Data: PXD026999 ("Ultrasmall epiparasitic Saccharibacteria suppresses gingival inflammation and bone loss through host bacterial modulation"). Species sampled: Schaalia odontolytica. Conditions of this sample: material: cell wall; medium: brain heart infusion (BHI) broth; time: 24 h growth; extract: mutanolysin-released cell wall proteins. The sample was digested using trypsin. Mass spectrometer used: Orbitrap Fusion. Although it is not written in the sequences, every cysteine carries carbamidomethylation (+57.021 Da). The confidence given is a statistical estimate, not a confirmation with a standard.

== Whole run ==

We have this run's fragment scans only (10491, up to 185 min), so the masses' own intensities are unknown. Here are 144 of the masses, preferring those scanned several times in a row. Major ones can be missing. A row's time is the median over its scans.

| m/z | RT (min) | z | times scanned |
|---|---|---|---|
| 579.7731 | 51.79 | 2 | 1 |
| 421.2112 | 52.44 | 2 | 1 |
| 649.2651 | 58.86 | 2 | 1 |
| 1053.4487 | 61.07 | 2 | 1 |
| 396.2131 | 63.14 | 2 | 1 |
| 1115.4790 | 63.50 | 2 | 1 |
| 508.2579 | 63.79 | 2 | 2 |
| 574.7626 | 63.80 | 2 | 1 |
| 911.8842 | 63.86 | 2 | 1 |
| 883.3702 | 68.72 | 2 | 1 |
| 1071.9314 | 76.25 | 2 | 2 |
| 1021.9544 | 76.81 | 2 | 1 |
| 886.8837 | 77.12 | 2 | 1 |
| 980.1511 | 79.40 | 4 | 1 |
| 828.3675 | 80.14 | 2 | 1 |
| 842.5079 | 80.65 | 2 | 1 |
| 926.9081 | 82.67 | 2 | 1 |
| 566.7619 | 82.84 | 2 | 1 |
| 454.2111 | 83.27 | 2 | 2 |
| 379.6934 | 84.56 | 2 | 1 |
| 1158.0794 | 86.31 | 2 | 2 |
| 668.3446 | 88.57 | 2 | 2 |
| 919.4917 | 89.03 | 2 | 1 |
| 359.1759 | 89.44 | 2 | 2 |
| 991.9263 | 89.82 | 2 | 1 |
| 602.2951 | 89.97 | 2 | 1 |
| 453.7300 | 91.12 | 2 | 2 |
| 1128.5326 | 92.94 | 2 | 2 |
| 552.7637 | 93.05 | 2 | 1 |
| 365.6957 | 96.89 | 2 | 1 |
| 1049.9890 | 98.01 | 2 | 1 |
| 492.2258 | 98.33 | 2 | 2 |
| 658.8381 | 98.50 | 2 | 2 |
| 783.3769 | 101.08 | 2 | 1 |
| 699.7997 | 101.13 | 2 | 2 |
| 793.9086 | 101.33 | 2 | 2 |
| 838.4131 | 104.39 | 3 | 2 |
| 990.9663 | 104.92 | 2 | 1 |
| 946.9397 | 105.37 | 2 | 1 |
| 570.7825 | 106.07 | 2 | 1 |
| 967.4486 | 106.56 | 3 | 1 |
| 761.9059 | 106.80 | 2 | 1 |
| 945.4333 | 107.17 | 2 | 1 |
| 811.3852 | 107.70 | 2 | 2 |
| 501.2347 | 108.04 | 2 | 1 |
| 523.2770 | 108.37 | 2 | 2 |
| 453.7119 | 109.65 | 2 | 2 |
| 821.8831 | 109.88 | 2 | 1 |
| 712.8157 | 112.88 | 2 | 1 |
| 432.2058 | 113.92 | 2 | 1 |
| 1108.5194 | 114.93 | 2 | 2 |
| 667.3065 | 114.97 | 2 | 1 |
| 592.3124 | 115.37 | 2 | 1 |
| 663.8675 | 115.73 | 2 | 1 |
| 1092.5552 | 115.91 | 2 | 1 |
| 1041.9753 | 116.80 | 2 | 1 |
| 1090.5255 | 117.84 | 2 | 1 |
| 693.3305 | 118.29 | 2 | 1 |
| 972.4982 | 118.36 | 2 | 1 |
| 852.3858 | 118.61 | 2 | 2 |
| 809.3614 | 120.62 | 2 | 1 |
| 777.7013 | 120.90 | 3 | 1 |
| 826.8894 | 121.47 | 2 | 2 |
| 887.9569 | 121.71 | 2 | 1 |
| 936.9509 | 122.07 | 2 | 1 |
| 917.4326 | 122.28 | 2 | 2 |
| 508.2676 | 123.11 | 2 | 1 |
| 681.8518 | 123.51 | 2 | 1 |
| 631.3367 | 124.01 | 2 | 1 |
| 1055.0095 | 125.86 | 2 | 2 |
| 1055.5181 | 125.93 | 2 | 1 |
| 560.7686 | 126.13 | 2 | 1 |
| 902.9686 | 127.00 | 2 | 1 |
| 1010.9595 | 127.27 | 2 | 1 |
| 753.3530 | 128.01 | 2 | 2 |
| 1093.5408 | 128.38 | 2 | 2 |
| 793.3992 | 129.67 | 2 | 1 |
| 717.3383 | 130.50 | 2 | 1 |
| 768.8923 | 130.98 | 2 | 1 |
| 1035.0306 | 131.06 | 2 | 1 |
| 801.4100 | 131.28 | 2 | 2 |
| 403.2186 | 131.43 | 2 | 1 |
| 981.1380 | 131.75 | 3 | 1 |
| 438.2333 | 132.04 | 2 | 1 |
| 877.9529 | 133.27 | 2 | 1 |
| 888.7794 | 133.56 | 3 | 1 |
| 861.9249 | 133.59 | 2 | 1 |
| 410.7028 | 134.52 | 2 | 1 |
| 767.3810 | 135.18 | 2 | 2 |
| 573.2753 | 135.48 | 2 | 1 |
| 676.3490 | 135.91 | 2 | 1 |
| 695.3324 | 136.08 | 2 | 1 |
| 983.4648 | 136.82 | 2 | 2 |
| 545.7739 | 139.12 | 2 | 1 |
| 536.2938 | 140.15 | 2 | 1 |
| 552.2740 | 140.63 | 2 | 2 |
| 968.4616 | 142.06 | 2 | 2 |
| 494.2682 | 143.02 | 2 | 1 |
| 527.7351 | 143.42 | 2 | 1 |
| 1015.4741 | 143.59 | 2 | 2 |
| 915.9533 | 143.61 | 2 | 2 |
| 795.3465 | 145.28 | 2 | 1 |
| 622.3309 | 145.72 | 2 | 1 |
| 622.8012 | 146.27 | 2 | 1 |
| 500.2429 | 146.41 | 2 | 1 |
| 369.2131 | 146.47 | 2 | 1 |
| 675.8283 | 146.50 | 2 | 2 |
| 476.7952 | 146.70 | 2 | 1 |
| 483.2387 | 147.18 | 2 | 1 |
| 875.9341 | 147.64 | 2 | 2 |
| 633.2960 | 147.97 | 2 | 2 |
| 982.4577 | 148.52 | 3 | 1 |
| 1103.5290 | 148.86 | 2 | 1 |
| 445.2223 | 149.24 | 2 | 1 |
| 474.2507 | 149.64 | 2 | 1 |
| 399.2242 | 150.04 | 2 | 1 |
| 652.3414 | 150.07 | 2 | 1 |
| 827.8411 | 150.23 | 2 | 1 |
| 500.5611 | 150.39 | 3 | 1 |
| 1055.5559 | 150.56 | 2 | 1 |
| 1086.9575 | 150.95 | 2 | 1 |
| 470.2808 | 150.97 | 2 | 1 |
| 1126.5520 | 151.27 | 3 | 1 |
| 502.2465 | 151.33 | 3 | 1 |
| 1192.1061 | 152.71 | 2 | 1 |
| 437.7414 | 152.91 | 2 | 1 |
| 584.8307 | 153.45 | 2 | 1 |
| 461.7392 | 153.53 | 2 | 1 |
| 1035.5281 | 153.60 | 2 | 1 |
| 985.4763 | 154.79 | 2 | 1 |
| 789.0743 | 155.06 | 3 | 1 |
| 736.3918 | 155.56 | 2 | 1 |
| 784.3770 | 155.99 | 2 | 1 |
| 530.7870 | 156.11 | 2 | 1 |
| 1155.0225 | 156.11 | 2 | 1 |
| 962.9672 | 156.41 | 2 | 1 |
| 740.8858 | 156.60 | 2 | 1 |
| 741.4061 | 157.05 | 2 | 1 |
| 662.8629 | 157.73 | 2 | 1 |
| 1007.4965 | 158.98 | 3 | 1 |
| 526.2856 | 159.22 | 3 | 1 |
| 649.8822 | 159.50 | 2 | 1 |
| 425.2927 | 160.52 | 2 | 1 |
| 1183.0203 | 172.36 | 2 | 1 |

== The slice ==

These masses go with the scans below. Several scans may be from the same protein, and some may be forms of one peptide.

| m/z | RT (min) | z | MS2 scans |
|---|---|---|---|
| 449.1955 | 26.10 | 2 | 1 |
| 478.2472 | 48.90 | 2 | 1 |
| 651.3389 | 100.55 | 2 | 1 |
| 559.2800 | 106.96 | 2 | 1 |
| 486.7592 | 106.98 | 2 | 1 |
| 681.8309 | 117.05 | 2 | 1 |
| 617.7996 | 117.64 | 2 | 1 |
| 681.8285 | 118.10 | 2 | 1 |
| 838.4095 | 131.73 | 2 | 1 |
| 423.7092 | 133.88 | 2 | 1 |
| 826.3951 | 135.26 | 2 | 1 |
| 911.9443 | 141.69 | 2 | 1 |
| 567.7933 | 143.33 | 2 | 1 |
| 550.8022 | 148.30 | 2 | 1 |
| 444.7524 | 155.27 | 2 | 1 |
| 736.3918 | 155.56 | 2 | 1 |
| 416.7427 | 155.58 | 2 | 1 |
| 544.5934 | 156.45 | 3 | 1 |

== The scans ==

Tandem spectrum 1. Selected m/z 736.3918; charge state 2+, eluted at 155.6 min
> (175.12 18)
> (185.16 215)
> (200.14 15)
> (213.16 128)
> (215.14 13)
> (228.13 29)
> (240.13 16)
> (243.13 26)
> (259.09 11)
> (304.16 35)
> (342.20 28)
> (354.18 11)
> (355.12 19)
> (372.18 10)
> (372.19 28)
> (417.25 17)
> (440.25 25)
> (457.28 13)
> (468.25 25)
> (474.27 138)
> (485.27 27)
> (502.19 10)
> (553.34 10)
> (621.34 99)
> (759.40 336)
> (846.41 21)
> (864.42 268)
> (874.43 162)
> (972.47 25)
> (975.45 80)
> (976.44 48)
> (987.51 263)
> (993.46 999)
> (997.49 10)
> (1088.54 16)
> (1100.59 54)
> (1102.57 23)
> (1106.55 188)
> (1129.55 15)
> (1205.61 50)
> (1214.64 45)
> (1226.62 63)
Proposed peptide: GSINILDPTSELGR
Estimated confidence: 0.99
Source protein: PspA/IM30 family protein (APY09_01245, A0A0V8RY82)
Fragment annotation: y7 at 759.40, y9 at 987.51, y8 at 874.43, y4 at 474.27, y10 at 1100.59, y11 at 1214.64, int(ILD) at 342.20, b4 at 372.19, b5 at 485.27, b5-NH3 at 468.25, y1 at 175.12, b3-H2O at 240.13, a5 at 457.28, b4-H2O at 354.18

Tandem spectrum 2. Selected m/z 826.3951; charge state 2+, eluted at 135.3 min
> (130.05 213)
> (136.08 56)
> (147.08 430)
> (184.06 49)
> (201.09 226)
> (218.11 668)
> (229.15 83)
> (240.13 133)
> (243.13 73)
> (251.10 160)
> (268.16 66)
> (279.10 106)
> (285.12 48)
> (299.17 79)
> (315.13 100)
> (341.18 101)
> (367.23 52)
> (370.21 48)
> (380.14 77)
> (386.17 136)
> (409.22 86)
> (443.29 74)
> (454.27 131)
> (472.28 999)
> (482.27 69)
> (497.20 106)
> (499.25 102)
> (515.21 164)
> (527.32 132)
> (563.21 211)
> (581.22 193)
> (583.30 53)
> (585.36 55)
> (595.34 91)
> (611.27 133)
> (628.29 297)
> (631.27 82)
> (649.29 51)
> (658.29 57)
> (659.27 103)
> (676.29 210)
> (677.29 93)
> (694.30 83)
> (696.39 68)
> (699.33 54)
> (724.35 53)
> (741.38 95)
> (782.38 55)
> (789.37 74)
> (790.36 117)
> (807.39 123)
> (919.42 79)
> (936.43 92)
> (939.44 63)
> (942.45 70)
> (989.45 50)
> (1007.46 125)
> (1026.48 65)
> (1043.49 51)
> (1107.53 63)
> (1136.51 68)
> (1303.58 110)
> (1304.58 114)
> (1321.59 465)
Proposed peptide: DYTNSIIEAENAIAQ
Estimated confidence: 0.99
Source protein: PspA/IM30 family protein (APY09_01245, A0A0V8RY82)
Fragment annotation: y2 at 218.11, b12 at 1321.59, y1 at 147.08, y6-NH3 at 628.29, y2-NH3 at 201.09, y1-NH3 at 130.05, b5-H2O at 563.21, b6-H2O at 676.29, b5 at 581.22, a2 at 251.10, int(AENA) at 386.17, b9 at 1007.46, b7 at 807.39, b7-NH3 at 790.36, b12-H2O isotope at 1304.58, b12-H2O at 1303.58, b2 at 279.10, y5-NH3 at 499.25, int(AEN) at 315.13, b8 at 936.43, b6 at 694.30, int(NAI) at 299.17, b3 at 380.14, b7-H2O at 789.37, int(IE) at 243.13, b10 at 1136.51, Y immonium at 136.08, y7-NH3 at 699.33, b9-H2O at 989.45, int(NAIA) at 370.21

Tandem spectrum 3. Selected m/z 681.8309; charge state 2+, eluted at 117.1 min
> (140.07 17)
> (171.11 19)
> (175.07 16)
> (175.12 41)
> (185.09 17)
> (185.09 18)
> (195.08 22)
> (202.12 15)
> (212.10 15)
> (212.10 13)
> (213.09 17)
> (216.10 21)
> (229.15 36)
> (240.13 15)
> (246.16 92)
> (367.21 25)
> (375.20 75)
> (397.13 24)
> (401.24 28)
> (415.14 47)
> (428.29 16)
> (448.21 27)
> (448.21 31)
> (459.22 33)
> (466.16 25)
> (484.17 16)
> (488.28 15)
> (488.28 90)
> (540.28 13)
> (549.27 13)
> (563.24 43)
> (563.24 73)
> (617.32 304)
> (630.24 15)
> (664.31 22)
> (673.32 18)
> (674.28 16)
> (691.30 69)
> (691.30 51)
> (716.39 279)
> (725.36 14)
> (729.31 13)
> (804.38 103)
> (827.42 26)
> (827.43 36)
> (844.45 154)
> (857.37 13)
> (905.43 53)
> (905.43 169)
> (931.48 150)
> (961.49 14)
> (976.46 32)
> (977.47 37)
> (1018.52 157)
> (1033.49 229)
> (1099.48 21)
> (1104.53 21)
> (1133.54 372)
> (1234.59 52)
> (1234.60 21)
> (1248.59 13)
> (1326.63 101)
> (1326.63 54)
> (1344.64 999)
Proposed peptide: QTDSSQVEIEAR
Estimated confidence: 0.99
Source protein: PspA/IM30 family protein (APY09_01245, A0A0V8RY82)
Fragment annotation: y10 at 1133.54, y5 at 617.32, y6 at 716.39, y9 at 1018.52, y7 at 844.45, y8 at 931.48, y2 at 246.16, y4 at 488.28, y3 at 375.20, y11 at 1234.59, b4-NH3 at 415.14, y1 at 175.12, y7-NH3 at 827.42, int(SQ) at 216.10, b10-H2O at 1099.48, b2-NH3 at 213.09, int(SS) at 175.07, a2 at 202.12, b6-NH3 at 630.24, b2-H2O at 212.10, b7-NH3 at 729.31, b8-H2O at 857.37

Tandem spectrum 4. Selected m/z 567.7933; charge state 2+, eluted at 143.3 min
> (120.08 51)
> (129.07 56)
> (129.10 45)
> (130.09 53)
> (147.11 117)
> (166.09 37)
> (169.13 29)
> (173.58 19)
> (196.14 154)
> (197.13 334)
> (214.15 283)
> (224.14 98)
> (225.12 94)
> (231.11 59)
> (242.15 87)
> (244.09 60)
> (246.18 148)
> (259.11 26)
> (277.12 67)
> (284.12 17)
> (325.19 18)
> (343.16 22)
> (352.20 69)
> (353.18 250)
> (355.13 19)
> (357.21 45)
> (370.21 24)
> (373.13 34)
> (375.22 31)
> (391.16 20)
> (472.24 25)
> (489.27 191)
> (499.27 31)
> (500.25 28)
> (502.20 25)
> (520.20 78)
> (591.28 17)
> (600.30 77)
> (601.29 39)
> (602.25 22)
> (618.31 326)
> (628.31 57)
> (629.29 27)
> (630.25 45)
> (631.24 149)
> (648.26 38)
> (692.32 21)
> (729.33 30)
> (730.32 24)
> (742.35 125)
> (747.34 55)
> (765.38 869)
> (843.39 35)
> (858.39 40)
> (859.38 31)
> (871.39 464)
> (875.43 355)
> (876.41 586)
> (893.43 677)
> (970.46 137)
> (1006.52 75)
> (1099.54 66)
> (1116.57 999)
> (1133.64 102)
Proposed peptide: QIQFENEVK
Estimated confidence: 0.99
Source protein: PspA/IM30 family protein (APY09_01245, A0A0V8RY82)
Fragment annotation: y6 at 765.38, y7 at 893.43, y7-NH3 at 876.41, b7-H2O at 871.39, y7-H2O at 875.43, y5 at 618.31, a2 at 214.15, b3-NH3 at 353.18, y4 at 489.27, y2 at 246.18, b8-H2O at 970.46, b6-H2O at 742.35, y1 at 147.11, b2-H2O at 224.14, b2-NH3 at 225.12, b2 at 242.15, int(FENE) at 520.20, y5-H2O at 600.30, y8 at 1006.52, b3-H2O at 352.20, int(FE) at 277.12, int(EN) at 244.09, b5-H2O at 628.31, y1-NH3 at 130.09, F immonium at 120.08, y3-H2O at 357.21, y1-H2O at 129.10, y5-NH3 at 601.29, int(ENE) at 373.13, b4-H2O at 499.27, y3 at 375.22, b4-NH3 at 500.25, b5-NH3 at 629.29, int(FE-H2O) at 259.11, y4-NH3 at 472.24, b3 at 370.21, int(NEV) at 343.16, int(FEN) at 391.16, int(ENE-H2O) at 355.13

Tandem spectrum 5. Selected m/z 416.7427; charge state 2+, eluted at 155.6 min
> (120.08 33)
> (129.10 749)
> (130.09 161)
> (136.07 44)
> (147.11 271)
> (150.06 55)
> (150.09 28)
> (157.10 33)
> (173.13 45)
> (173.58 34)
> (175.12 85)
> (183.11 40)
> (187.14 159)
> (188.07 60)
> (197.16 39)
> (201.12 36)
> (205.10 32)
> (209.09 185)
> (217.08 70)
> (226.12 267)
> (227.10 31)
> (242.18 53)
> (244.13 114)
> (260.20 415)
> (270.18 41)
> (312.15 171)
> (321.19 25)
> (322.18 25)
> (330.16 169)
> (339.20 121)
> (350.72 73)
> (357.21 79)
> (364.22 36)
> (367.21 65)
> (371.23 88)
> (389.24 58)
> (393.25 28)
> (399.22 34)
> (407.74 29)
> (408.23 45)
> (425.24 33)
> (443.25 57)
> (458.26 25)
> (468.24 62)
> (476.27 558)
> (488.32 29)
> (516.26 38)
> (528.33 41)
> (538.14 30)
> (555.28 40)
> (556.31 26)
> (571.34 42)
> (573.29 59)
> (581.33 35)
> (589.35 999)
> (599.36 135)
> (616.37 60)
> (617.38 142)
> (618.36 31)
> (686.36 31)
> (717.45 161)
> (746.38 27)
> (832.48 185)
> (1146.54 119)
Proposed peptide: DKLSELK
Estimated confidence: 0.99
Source protein: PspA/IM30 family protein (APY09_01245, A0A0V8RY82)
Fragment annotation: y5 at 589.35, y1-H2O at 129.10, y4 at 476.27, y2 at 260.20, y1 at 147.11, b2-H2O at 226.12, precursor at 832.48, int(LSE-H2O) at 312.15, int(LSE) at 330.16, y1-NH3 at 130.09, y6 at 717.45, b3-H2O at 339.20, b2 at 244.13, y3-H2O at 371.23, b3 at 357.21, y6-NH3++ at 350.72, int(SE) at 217.08, b5 at 573.29, y3 at 389.24, int(LSEL) at 443.25, y2-H2O at 242.18, precursor-NH3++ at 408.23, int(LS-CO) at 173.13, y5-H2O at 571.34, b5-H2O at 555.28, int(LS-H2O) at 183.11, int(LS) at 201.12, b2-NH3 at 227.10, precursor-H2O++ at 407.74, y4-H2O at 458.26

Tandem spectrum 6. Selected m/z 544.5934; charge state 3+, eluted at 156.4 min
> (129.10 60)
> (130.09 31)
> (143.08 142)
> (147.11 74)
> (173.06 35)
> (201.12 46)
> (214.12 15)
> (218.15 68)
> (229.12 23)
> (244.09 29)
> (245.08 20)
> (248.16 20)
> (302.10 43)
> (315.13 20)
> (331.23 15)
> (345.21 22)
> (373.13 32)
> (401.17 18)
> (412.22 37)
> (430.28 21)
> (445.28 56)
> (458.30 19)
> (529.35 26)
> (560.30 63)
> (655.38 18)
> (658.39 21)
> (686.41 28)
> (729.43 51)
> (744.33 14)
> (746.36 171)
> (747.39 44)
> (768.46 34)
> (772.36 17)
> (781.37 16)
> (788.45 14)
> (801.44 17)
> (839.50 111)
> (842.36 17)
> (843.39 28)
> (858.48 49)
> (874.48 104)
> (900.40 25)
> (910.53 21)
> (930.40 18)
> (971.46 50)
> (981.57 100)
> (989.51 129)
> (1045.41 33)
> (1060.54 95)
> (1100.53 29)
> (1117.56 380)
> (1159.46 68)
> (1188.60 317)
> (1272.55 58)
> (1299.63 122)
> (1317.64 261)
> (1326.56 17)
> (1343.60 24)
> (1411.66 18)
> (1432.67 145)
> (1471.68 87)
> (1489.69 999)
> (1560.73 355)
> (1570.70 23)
Proposed peptide: AAGDEAGADKWDNLAK
Estimated confidence: 0.99
Source protein: PspA/IM30 family protein (APY09_01245, A0A0V8RY82)
Fragment annotation: y14 at 1489.69, y10 at 1117.56, y15 at 1560.73, y11 at 1188.60, y12 at 1317.64, y13 at 1432.67, b2 at 143.08, y8 at 989.51, y12-H2O at 1299.63, y7 at 874.48, y9 at 1060.54, y14-H2O at 1471.68, y1 at 147.11, y2 at 218.15, y5 at 560.30, y1-H2O at 129.10, y4 at 445.28, y2-NH3 at 201.12, int(GDE) at 302.10, int(GD) at 173.06, int(AGDE) at 373.13, y1-NH3 at 130.09, y10-NH3 at 1100.53, int(AGD) at 244.09, int(DE) at 245.08, b4 at 315.13, y15-NH3++ at 772.36, y3 at 331.23

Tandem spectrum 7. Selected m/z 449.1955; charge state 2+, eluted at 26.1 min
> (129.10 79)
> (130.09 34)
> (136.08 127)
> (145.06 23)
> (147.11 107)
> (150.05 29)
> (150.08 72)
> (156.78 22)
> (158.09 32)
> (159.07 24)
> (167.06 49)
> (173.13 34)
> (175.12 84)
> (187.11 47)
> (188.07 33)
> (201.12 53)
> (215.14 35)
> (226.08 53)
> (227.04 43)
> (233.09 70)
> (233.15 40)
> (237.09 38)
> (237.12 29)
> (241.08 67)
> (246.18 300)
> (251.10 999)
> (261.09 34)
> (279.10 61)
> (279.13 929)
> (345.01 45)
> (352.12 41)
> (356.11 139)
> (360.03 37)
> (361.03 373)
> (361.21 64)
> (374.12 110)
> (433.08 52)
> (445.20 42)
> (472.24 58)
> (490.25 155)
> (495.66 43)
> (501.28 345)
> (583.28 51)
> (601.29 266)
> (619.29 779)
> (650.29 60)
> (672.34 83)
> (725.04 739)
Proposed peptide: DYEEDVK
Estimated confidence: 0.98
Source protein: PspA/IM30 family protein (APY09_01245, A0A0V8RY82)
Fragment annotation: a2 at 251.10, y5 at 619.29, y2 at 246.18, y5-H2O at 601.29, y4 at 490.25, int(EED-H2O) at 356.11, Y immonium at 136.08, int(EED) at 374.12, y1 at 147.11, y1-H2O at 129.10, y3 at 361.21, b2 at 279.10, y4-H2O at 472.24, y1-NH3 at 130.09, b2-H2O at 261.09

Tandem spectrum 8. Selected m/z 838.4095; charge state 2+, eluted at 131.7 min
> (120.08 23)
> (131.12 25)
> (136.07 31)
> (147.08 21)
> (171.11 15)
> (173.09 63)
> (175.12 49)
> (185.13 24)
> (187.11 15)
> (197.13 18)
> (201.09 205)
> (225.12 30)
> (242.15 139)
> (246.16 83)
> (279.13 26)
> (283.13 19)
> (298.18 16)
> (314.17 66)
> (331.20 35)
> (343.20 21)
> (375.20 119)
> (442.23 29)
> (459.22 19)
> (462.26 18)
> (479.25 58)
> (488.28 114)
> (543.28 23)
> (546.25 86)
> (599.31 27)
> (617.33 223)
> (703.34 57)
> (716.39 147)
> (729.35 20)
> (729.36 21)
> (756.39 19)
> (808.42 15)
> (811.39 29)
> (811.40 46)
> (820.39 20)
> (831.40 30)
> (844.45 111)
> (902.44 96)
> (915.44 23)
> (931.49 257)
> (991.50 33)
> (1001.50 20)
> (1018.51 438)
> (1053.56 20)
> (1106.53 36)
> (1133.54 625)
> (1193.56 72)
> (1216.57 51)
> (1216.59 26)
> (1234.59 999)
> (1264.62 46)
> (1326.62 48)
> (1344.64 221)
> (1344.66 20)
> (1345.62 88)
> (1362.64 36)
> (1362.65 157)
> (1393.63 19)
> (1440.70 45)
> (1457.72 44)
Compared with scan 3, this peptide measures about 313.16 Da heavier. The peaks in common include that scan's y4, y5, y6, y7, y8, y9, y10 and y11.
Proposed peptide: AELQTDSSQVEIEAR
Estimated confidence: 0.99
Source protein: PspA/IM30 family protein (APY09_01245, A0A0V8RY82)
Fragment annotation: y11 at 1234.59, y10 at 1133.54, y9 at 1018.51, y8 at 931.49, y5 at 617.33, y12-H2O at 1344.64, b2 at 201.09, y12 at 1362.65, y6 at 716.39, int(LQ) at 242.15, y3 at 375.20, y4 at 488.28, y7 at 844.45, y12-NH3 at 1345.62, y2 at 246.16, b3 at 314.17, a2 at 173.09, y11-H2O at 1216.57, y1 at 175.12, y13-H2O at 1457.72, b4 at 442.23, y5-H2O at 599.31, b5 at 543.28, int(LQT) at 343.20, y13-H2O++ at 729.36

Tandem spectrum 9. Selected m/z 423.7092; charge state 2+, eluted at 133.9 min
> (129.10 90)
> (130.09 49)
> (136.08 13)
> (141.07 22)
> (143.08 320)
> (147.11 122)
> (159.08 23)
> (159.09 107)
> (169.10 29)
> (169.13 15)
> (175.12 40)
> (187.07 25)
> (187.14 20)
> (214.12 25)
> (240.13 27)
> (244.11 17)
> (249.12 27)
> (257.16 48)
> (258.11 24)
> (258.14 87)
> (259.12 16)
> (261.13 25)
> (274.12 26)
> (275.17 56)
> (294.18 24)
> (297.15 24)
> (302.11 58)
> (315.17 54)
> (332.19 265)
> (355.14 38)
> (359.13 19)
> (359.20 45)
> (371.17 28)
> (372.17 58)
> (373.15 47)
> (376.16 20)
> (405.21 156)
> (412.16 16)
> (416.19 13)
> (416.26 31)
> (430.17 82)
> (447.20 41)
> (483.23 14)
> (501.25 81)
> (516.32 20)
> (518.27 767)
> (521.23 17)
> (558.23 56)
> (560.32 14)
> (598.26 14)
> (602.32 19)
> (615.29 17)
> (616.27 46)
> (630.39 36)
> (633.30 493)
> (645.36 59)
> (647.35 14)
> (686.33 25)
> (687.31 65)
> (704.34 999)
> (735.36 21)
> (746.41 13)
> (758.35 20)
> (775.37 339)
Proposed peptide: AAADWGQK
Estimated confidence: 0.99
Source protein: PspA/IM30 family protein (APY09_01245, A0A0V8RY82)
Fragment annotation: y6 at 704.34, y4 at 518.27, y5 at 633.30, y7 at 775.37, b2 at 143.08, y3 at 332.19, y1 at 147.11, W immonium at 159.09, y1-H2O at 129.10, y2-NH3 at 258.14, int(ADWG) at 430.17, y4-NH3 at 501.25, y6-NH3 at 687.31, int(DW) at 302.11, int(WGQ) at 372.17, y2 at 275.17, y3-NH3 at 315.17, y1-NH3 at 130.09, y2-H2O at 257.16, int(ADW) at 373.15, y5-NH3 at 616.27, int(DW-CO) at 274.12, b3 at 214.12, y6-H2O at 686.33, int(AD) at 187.07, int(AAD) at 258.11, int(AD-CO) at 159.08, y7-NH3 at 758.35, int(DWG) at 359.13, int(WG) at 244.11, y5-H2O at 615.29

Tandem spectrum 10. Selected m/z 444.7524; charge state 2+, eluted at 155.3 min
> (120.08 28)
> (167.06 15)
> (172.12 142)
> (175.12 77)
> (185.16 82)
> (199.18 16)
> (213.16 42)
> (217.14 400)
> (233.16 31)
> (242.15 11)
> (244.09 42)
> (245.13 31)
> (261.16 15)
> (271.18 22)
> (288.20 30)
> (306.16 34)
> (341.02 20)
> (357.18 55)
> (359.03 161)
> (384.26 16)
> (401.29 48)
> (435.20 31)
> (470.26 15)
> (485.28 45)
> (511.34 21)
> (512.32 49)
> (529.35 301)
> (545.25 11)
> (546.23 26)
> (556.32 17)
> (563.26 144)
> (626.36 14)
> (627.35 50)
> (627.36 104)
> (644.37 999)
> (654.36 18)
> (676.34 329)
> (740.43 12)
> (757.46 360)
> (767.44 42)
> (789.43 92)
Proposed peptide: MIDQLIR
Estimated confidence: 0.80
Alternative assignments: MLDQLIR - 0.20
The sequence fits with Ile and with Leu.
Source protein: PspA/IM30 family protein (APY09_01245, A0A0V8RY82)
Fragment annotation (best match): y5 at 644.37, a2 at 217.14, y6 at 757.46, y4 at 529.35, y1 at 175.12, int(IDQ) at 357.18, y5-NH3 at 627.35, y4-NH3 at 512.32, y3 at 401.29, int(DQ) at 244.09, b2 at 245.13, y2 at 288.20, y2-NH3 at 271.18, y4-H2O at 511.34, y3-NH3 at 384.26, int(IDQL) at 470.26, y5-H2O at 626.36, y6-NH3 at 740.43, int(QL) at 242.15

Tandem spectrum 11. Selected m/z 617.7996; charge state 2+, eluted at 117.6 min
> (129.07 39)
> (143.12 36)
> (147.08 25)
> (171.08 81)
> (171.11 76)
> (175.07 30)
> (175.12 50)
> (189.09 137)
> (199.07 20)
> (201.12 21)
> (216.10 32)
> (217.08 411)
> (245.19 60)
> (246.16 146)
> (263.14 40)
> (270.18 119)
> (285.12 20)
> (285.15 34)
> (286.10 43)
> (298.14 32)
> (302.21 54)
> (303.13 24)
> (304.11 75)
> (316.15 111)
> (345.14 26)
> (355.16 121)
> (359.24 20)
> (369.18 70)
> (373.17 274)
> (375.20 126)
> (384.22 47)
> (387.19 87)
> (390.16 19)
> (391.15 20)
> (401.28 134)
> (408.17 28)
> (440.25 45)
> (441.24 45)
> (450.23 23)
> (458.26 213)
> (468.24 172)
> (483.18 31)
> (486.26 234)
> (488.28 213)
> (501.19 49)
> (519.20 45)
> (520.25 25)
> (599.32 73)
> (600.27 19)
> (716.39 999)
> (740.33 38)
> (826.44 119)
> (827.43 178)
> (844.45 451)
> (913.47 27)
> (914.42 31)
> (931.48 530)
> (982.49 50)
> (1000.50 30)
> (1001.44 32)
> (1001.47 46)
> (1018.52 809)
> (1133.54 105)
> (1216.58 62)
Compared with scan 3, this peptide measures about 128.06 Da lighter. Recurring here: that scan's y2, y3, y4, y6, y7, y8, y9 and y10.
Proposed peptide: TDSSQVEIEAR
Estimated confidence: 0.99
Source protein: PspA/IM30 family protein (APY09_01245, A0A0V8RY82)
Fragment annotation: y6 at 716.39, y9 at 1018.52, y8 at 931.48, y7 at 844.45, b2 at 217.08, y4 at 488.28, y7-NH3 at 827.43, y2 at 246.16, a2 at 189.09, y3 at 375.20, y7-H2O at 826.44, y10 at 1133.54, b3 at 304.11, y5-H2O at 599.32, y1 at 175.12, b5-H2O at 501.19, b5 at 519.20, b3-H2O at 286.10, int(SQ) at 216.10, y9-H2O at 1000.50, int(SS) at 175.07, y8-H2O at 913.47, int(SS-CO) at 147.08, int(SSQ) at 303.13, b4 at 391.15, b2-H2O at 199.07

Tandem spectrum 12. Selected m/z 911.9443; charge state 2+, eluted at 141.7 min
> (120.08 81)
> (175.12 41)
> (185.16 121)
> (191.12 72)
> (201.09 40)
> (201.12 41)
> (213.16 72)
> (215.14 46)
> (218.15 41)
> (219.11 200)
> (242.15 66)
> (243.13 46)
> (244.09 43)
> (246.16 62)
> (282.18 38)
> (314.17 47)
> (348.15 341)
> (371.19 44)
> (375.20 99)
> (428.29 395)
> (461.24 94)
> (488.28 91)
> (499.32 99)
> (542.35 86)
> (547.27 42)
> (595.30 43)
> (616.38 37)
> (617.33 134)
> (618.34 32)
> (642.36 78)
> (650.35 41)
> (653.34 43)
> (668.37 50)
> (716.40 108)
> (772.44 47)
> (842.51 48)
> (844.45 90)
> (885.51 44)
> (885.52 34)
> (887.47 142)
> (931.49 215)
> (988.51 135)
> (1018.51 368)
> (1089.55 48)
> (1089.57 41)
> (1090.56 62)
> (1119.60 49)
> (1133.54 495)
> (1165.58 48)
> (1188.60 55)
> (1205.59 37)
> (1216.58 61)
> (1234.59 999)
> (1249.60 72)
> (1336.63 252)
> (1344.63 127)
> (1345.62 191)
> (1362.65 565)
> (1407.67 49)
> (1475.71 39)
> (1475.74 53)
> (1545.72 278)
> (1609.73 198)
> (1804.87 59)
Against scan 8, this peptide measures about 147.07 Da heavier. Recurring here: that scan's y5, y6, y7, y8, y9, y10, y11 and y12. Moved by the same mass: scan 8's b2 to 348.15 (b3 here), b3 to 461.24 (b4 here).
Proposed peptide: FAELQTDSSQVEIEAR
Estimated confidence: 0.99
Source protein: PspA/IM30 family protein (APY09_01245, A0A0V8RY82)
Fragment annotation: y11 at 1234.59, y12 at 1362.65, y10 at 1133.54, y9 at 1018.51, b3 at 348.15, y8 at 931.49, b2 at 219.11, y12-NH3 at 1345.62, y5 at 617.33, y12-H2O at 1344.63, y6 at 716.40, y3 at 375.20, b4 at 461.24, y4 at 488.28, y7 at 844.45, F immonium at 120.08, a2 at 191.12, int(LQ) at 242.15, y2 at 246.16, y11-H2O at 1216.58, y13 at 1475.74, int(AEL) at 314.17, int(EL-CO) at 215.14, int(EL) at 243.13, int(ELQ) at 371.19, y1 at 175.12, int(AE) at 201.09

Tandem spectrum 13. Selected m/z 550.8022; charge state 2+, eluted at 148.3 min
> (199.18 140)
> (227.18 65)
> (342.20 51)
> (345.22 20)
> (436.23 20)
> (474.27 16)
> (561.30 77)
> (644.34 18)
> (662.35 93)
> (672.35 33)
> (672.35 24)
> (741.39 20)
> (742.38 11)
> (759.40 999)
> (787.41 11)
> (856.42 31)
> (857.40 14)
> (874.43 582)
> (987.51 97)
Compared with scan 1, this peptide measures about 371.18 Da lighter. Shared peaks include that scan's y4, y7, y8 and y9.
Proposed peptide: ILDPTSELGR
Estimated confidence: 0.99
Source protein: PspA/IM30 family protein (APY09_01245, A0A0V8RY82)
Fragment annotation: y7 at 759.40, y8 at 874.43, a2 at 199.18, y9 at 987.51, y6 at 662.35, y5 at 561.30, b2 at 227.18, b3 at 342.20, y8-H2O at 856.42, y7-H2O at 741.39, y3 at 345.22, y6-H2O at 644.34, y4 at 474.27, y8-NH3 at 857.40

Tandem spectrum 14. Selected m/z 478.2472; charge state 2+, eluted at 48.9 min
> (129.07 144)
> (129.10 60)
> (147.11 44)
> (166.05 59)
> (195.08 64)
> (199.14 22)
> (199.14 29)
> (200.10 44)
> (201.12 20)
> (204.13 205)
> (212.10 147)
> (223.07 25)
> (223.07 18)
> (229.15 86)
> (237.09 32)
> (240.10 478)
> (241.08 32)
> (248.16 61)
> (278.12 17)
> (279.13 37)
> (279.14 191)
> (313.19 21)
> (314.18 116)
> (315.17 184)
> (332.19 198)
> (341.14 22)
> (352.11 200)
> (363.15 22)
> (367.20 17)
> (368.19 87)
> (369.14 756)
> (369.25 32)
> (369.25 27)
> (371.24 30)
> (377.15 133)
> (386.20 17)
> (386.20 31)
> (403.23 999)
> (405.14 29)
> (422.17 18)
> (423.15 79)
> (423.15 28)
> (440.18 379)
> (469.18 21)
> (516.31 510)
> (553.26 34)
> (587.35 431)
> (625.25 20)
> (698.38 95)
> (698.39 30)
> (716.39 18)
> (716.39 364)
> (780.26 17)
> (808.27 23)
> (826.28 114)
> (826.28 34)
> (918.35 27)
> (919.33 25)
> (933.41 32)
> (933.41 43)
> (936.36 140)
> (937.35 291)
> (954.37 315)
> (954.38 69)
Proposed peptide: (pyro)-QQEALAQGK
Estimated confidence: 0.99
Source protein: PspA/IM30 family protein (APY09_01245, A0A0V8RY82)
Fragment annotation: y4 at 403.23, b3 at 369.14, y5 at 516.31, b2 at 240.10, y6 at 587.35, b4 at 440.18, y7 at 716.39, y2 at 204.13, b3-NH3 at 352.11, y3 at 332.19, y3-NH3 at 315.17, a2 at 212.10, y3-H2O at 314.18, y7-H2O at 698.38, y1-H2O at 129.10, y1 at 147.11, int(AQ) at 200.10, b5 at 553.26, y4-NH3 at 386.20, b4-NH3 at 423.15, a3 at 341.14, int(LAQ) at 313.19, b2-NH3 at 223.07, b4-H2O at 422.17

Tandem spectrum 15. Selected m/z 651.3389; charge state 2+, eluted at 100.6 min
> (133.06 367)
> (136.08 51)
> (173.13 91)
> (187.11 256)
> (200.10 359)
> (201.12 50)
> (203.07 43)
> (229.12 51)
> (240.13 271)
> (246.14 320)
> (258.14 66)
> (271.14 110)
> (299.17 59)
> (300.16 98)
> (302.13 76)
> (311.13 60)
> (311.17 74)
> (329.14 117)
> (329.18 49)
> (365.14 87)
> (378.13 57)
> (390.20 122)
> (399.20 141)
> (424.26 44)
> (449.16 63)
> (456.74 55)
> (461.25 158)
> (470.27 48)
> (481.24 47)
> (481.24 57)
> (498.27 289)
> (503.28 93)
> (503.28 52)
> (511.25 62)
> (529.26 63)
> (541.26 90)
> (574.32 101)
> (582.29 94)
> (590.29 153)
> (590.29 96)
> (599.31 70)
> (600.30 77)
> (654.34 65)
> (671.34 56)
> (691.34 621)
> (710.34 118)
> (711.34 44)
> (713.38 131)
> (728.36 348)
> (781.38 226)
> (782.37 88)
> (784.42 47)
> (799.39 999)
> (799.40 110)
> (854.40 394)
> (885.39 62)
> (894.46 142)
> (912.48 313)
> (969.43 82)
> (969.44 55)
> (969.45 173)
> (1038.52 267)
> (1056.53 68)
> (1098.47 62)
Proposed peptide: AQAQVTEALGSIN
Estimated confidence: 0.99
Source protein: PspA/IM30 family protein (APY09_01245, A0A0V8RY82)
Fragment annotation: b8 at 799.39, y1 at 133.06, b2 at 200.10, b7 at 728.36, y2 at 246.14, b9 at 912.48, b5 at 498.27, int(LGS-H2O) at 240.13, b11-H2O at 1038.52, b8-H2O at 781.38, b9-H2O at 894.46, b4 at 399.20, y4 at 390.20, b7-H2O at 710.34, b3 at 271.14, y6 at 574.32, b6-NH3 at 582.29, y5 at 503.28, int(VT-CO) at 173.13, b8-NH3 at 782.37, int(TEA) at 302.13, int(QVT-H2O) at 311.17, b6 at 599.31, b11 at 1056.53, int(LGS) at 258.14, int(AQV) at 299.17, b5-NH3 at 481.24, y2-NH3 at 229.12, int(VT) at 201.12, int(QVT) at 329.18, a5 at 470.27, b7-NH3 at 711.34

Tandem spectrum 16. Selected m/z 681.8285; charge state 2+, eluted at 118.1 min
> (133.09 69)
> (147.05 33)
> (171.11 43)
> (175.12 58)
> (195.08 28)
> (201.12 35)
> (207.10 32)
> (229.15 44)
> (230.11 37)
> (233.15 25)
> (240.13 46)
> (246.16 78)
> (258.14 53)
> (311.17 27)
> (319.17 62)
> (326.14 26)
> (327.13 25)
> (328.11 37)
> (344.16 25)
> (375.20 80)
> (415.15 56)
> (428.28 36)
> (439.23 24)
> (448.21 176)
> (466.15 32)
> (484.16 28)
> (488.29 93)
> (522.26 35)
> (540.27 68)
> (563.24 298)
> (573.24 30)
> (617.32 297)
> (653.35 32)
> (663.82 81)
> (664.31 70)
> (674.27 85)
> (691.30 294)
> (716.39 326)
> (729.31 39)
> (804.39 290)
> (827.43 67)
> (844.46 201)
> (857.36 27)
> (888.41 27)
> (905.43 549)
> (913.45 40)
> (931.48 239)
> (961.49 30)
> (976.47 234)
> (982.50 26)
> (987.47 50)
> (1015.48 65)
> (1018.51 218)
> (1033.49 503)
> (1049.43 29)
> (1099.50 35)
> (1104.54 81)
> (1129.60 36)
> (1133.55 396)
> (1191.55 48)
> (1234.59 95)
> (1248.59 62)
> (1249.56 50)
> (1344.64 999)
Same precursor as scan 3. Recurring here: scan 3's y4, y5, y6, y7, y8, y9, y10 and y11.
Proposed peptide: QTDSSQVEIEAR
Estimated confidence: 0.99
Source protein: PspA/IM30 family protein (APY09_01245, A0A0V8RY82)
Fragment annotation: y10 at 1133.55, y6 at 716.39, y5 at 617.32, y8 at 931.48, y9 at 1018.51, y7 at 844.46, y11 at 1234.59, y4 at 488.29, y3 at 375.20, y2 at 246.16, y7-NH3 at 827.43, y1 at 175.12, b4-NH3 at 415.15, b7-NH3 at 729.31, b2 at 230.11, b3-NH3 at 328.11, b10-H2O at 1099.50, b8-H2O at 857.36, b3-H2O at 327.13

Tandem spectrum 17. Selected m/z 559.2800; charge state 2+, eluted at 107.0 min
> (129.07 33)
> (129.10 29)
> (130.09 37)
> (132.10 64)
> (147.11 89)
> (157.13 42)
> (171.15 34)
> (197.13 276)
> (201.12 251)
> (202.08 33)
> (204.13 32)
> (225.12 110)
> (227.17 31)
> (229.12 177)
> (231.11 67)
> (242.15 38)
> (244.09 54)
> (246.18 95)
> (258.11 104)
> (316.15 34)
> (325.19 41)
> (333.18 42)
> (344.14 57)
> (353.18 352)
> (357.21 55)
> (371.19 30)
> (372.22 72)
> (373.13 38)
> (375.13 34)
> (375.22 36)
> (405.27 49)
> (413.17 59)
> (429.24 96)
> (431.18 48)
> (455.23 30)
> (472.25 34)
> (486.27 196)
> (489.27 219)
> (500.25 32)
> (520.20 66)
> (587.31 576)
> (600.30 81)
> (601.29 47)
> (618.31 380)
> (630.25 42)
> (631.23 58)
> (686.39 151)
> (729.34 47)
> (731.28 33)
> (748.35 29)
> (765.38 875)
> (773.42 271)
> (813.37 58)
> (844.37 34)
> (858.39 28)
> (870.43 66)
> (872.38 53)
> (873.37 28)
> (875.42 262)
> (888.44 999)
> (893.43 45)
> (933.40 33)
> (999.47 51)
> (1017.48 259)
Compared with scan 4, the neutral mass is about 17.03 Da lighter. The peaks in common include that scan's y1, y2, y3, y4, y5, y6 and y7. Moved by the same mass: that scan's b2 to 225.12, b3 to 353.18.
Proposed peptide: (pyro)-QIQFENEVK
Estimated confidence: 0.99
Source protein: PspA/IM30 family protein (APY09_01245, A0A0V8RY82)
Fragment annotation: y6 at 765.38, y5 at 618.31, b3 at 353.18, a2 at 197.13, y7-H2O at 875.42, int(EV-CO) at 201.12, y4 at 489.27, int(EV) at 229.12, b2 at 225.12, y2 at 246.18, y1 at 147.11, y5-H2O at 600.30, int(FENE) at 520.20, y3-H2O at 357.21, int(EN) at 244.09, b7 at 872.38, y5-NH3 at 601.29, y7 at 893.43, a3 at 325.19, int(ENE) at 373.13, int(IQ) at 242.15, y1-NH3 at 130.09, y3 at 375.22, b4 at 500.25, y1-H2O at 129.10, y6-NH3 at 748.35

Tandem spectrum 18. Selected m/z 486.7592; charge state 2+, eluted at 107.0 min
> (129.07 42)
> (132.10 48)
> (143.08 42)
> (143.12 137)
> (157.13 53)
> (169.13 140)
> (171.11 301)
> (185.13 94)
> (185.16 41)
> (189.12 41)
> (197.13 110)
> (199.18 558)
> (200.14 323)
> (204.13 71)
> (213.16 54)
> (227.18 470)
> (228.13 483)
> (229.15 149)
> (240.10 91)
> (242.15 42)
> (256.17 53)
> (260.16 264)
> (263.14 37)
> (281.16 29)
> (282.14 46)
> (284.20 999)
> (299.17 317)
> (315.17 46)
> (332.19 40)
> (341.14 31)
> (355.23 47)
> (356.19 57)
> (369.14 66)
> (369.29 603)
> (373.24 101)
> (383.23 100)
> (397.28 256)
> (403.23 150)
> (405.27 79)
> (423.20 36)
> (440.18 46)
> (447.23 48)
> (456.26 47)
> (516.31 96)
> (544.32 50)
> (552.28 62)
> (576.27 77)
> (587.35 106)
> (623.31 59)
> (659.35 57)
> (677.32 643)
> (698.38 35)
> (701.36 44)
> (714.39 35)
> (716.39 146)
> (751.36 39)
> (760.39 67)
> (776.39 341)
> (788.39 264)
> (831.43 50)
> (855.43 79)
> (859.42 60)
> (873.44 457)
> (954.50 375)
Compared with scan 14, the neutral mass is about 17.02 Da heavier. Shared peaks include scan 14's y2, y3, y4, y5, y6 and y7.
Proposed peptide: QQEALAQGK
Estimated confidence: 0.90
Source protein: PspA/IM30 family protein (APY09_01245, A0A0V8RY82)
Fragment annotation: y4 at 403.23, y7 at 716.39, y6 at 587.35, y5 at 516.31, b2-NH3 at 240.10, y2 at 204.13, b3-NH3 at 369.14, b5-H2O at 552.28, b6-H2O at 623.31, y3-NH3 at 315.17, b4-NH3 at 440.18, y3 at 332.19, y7-H2O at 698.38

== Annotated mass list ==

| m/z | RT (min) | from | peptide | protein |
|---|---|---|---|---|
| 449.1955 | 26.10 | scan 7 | DYEEDVK | PspA/IM30 family protein (A0A0V8RY82) |
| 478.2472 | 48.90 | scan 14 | (pyro)-QQEALAQGK | PspA/IM30 family protein (A0A0V8RY82) |
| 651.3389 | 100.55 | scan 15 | AQAQVTEALGSIN | PspA/IM30 family protein (A0A0V8RY82) |
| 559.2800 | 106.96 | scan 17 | (pyro)-QIQFENEVK | PspA/IM30 family protein (A0A0V8RY82) |
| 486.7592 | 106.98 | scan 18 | QQEALAQGK | PspA/IM30 family protein (A0A0V8RY82) |
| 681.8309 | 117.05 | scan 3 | QTDSSQVEIEAR | PspA/IM30 family protein (A0A0V8RY82) |
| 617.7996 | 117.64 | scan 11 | TDSSQVEIEAR | PspA/IM30 family protein (A0A0V8RY82) |
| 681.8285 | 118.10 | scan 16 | QTDSSQVEIEAR | PspA/IM30 family protein (A0A0V8RY82) |
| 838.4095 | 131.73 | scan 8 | AELQTDSSQVEIEAR | PspA/IM30 family protein (A0A0V8RY82) |
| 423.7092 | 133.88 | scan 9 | AAADWGQK | PspA/IM30 family protein (A0A0V8RY82) |
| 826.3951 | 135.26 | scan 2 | DYTNSIIEAENAIAQ | PspA/IM30 family protein (A0A0V8RY82) |
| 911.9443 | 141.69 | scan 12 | FAELQTDSSQVEIEAR | PspA/IM30 family protein (A0A0V8RY82) |
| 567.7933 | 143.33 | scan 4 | QIQFENEVK | PspA/IM30 family protein (A0A0V8RY82) |
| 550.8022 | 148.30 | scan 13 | ILDPTSELGR | PspA/IM30 family protein (A0A0V8RY82) |
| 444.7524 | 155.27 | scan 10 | MIDQLIR (I or L uncertain) | PspA/IM30 family protein (A0A0V8RY82) |
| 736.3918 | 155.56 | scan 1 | GSINILDPTSELGR | PspA/IM30 family protein (A0A0V8RY82) |
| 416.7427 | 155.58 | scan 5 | DKLSELK | PspA/IM30 family protein (A0A0V8RY82) |
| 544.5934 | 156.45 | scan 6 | AAGDEAGADKWDNLAK | PspA/IM30 family protein (A0A0V8RY82) |

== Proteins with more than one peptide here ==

- Scans 1, 2, 3, 4, 5, 6, 7, 8, 9, 10, 11, 12, 13, 14, 15, 16, 17 and 18: 15 peptides of PspA/IM30 family protein (APY09_01245, A0A0V8RY82). These scans cover residues 32-53, 64-78, 91-106, 112-120, 145-151, 166-188, 195-203 and 215-230 of its 241 residues.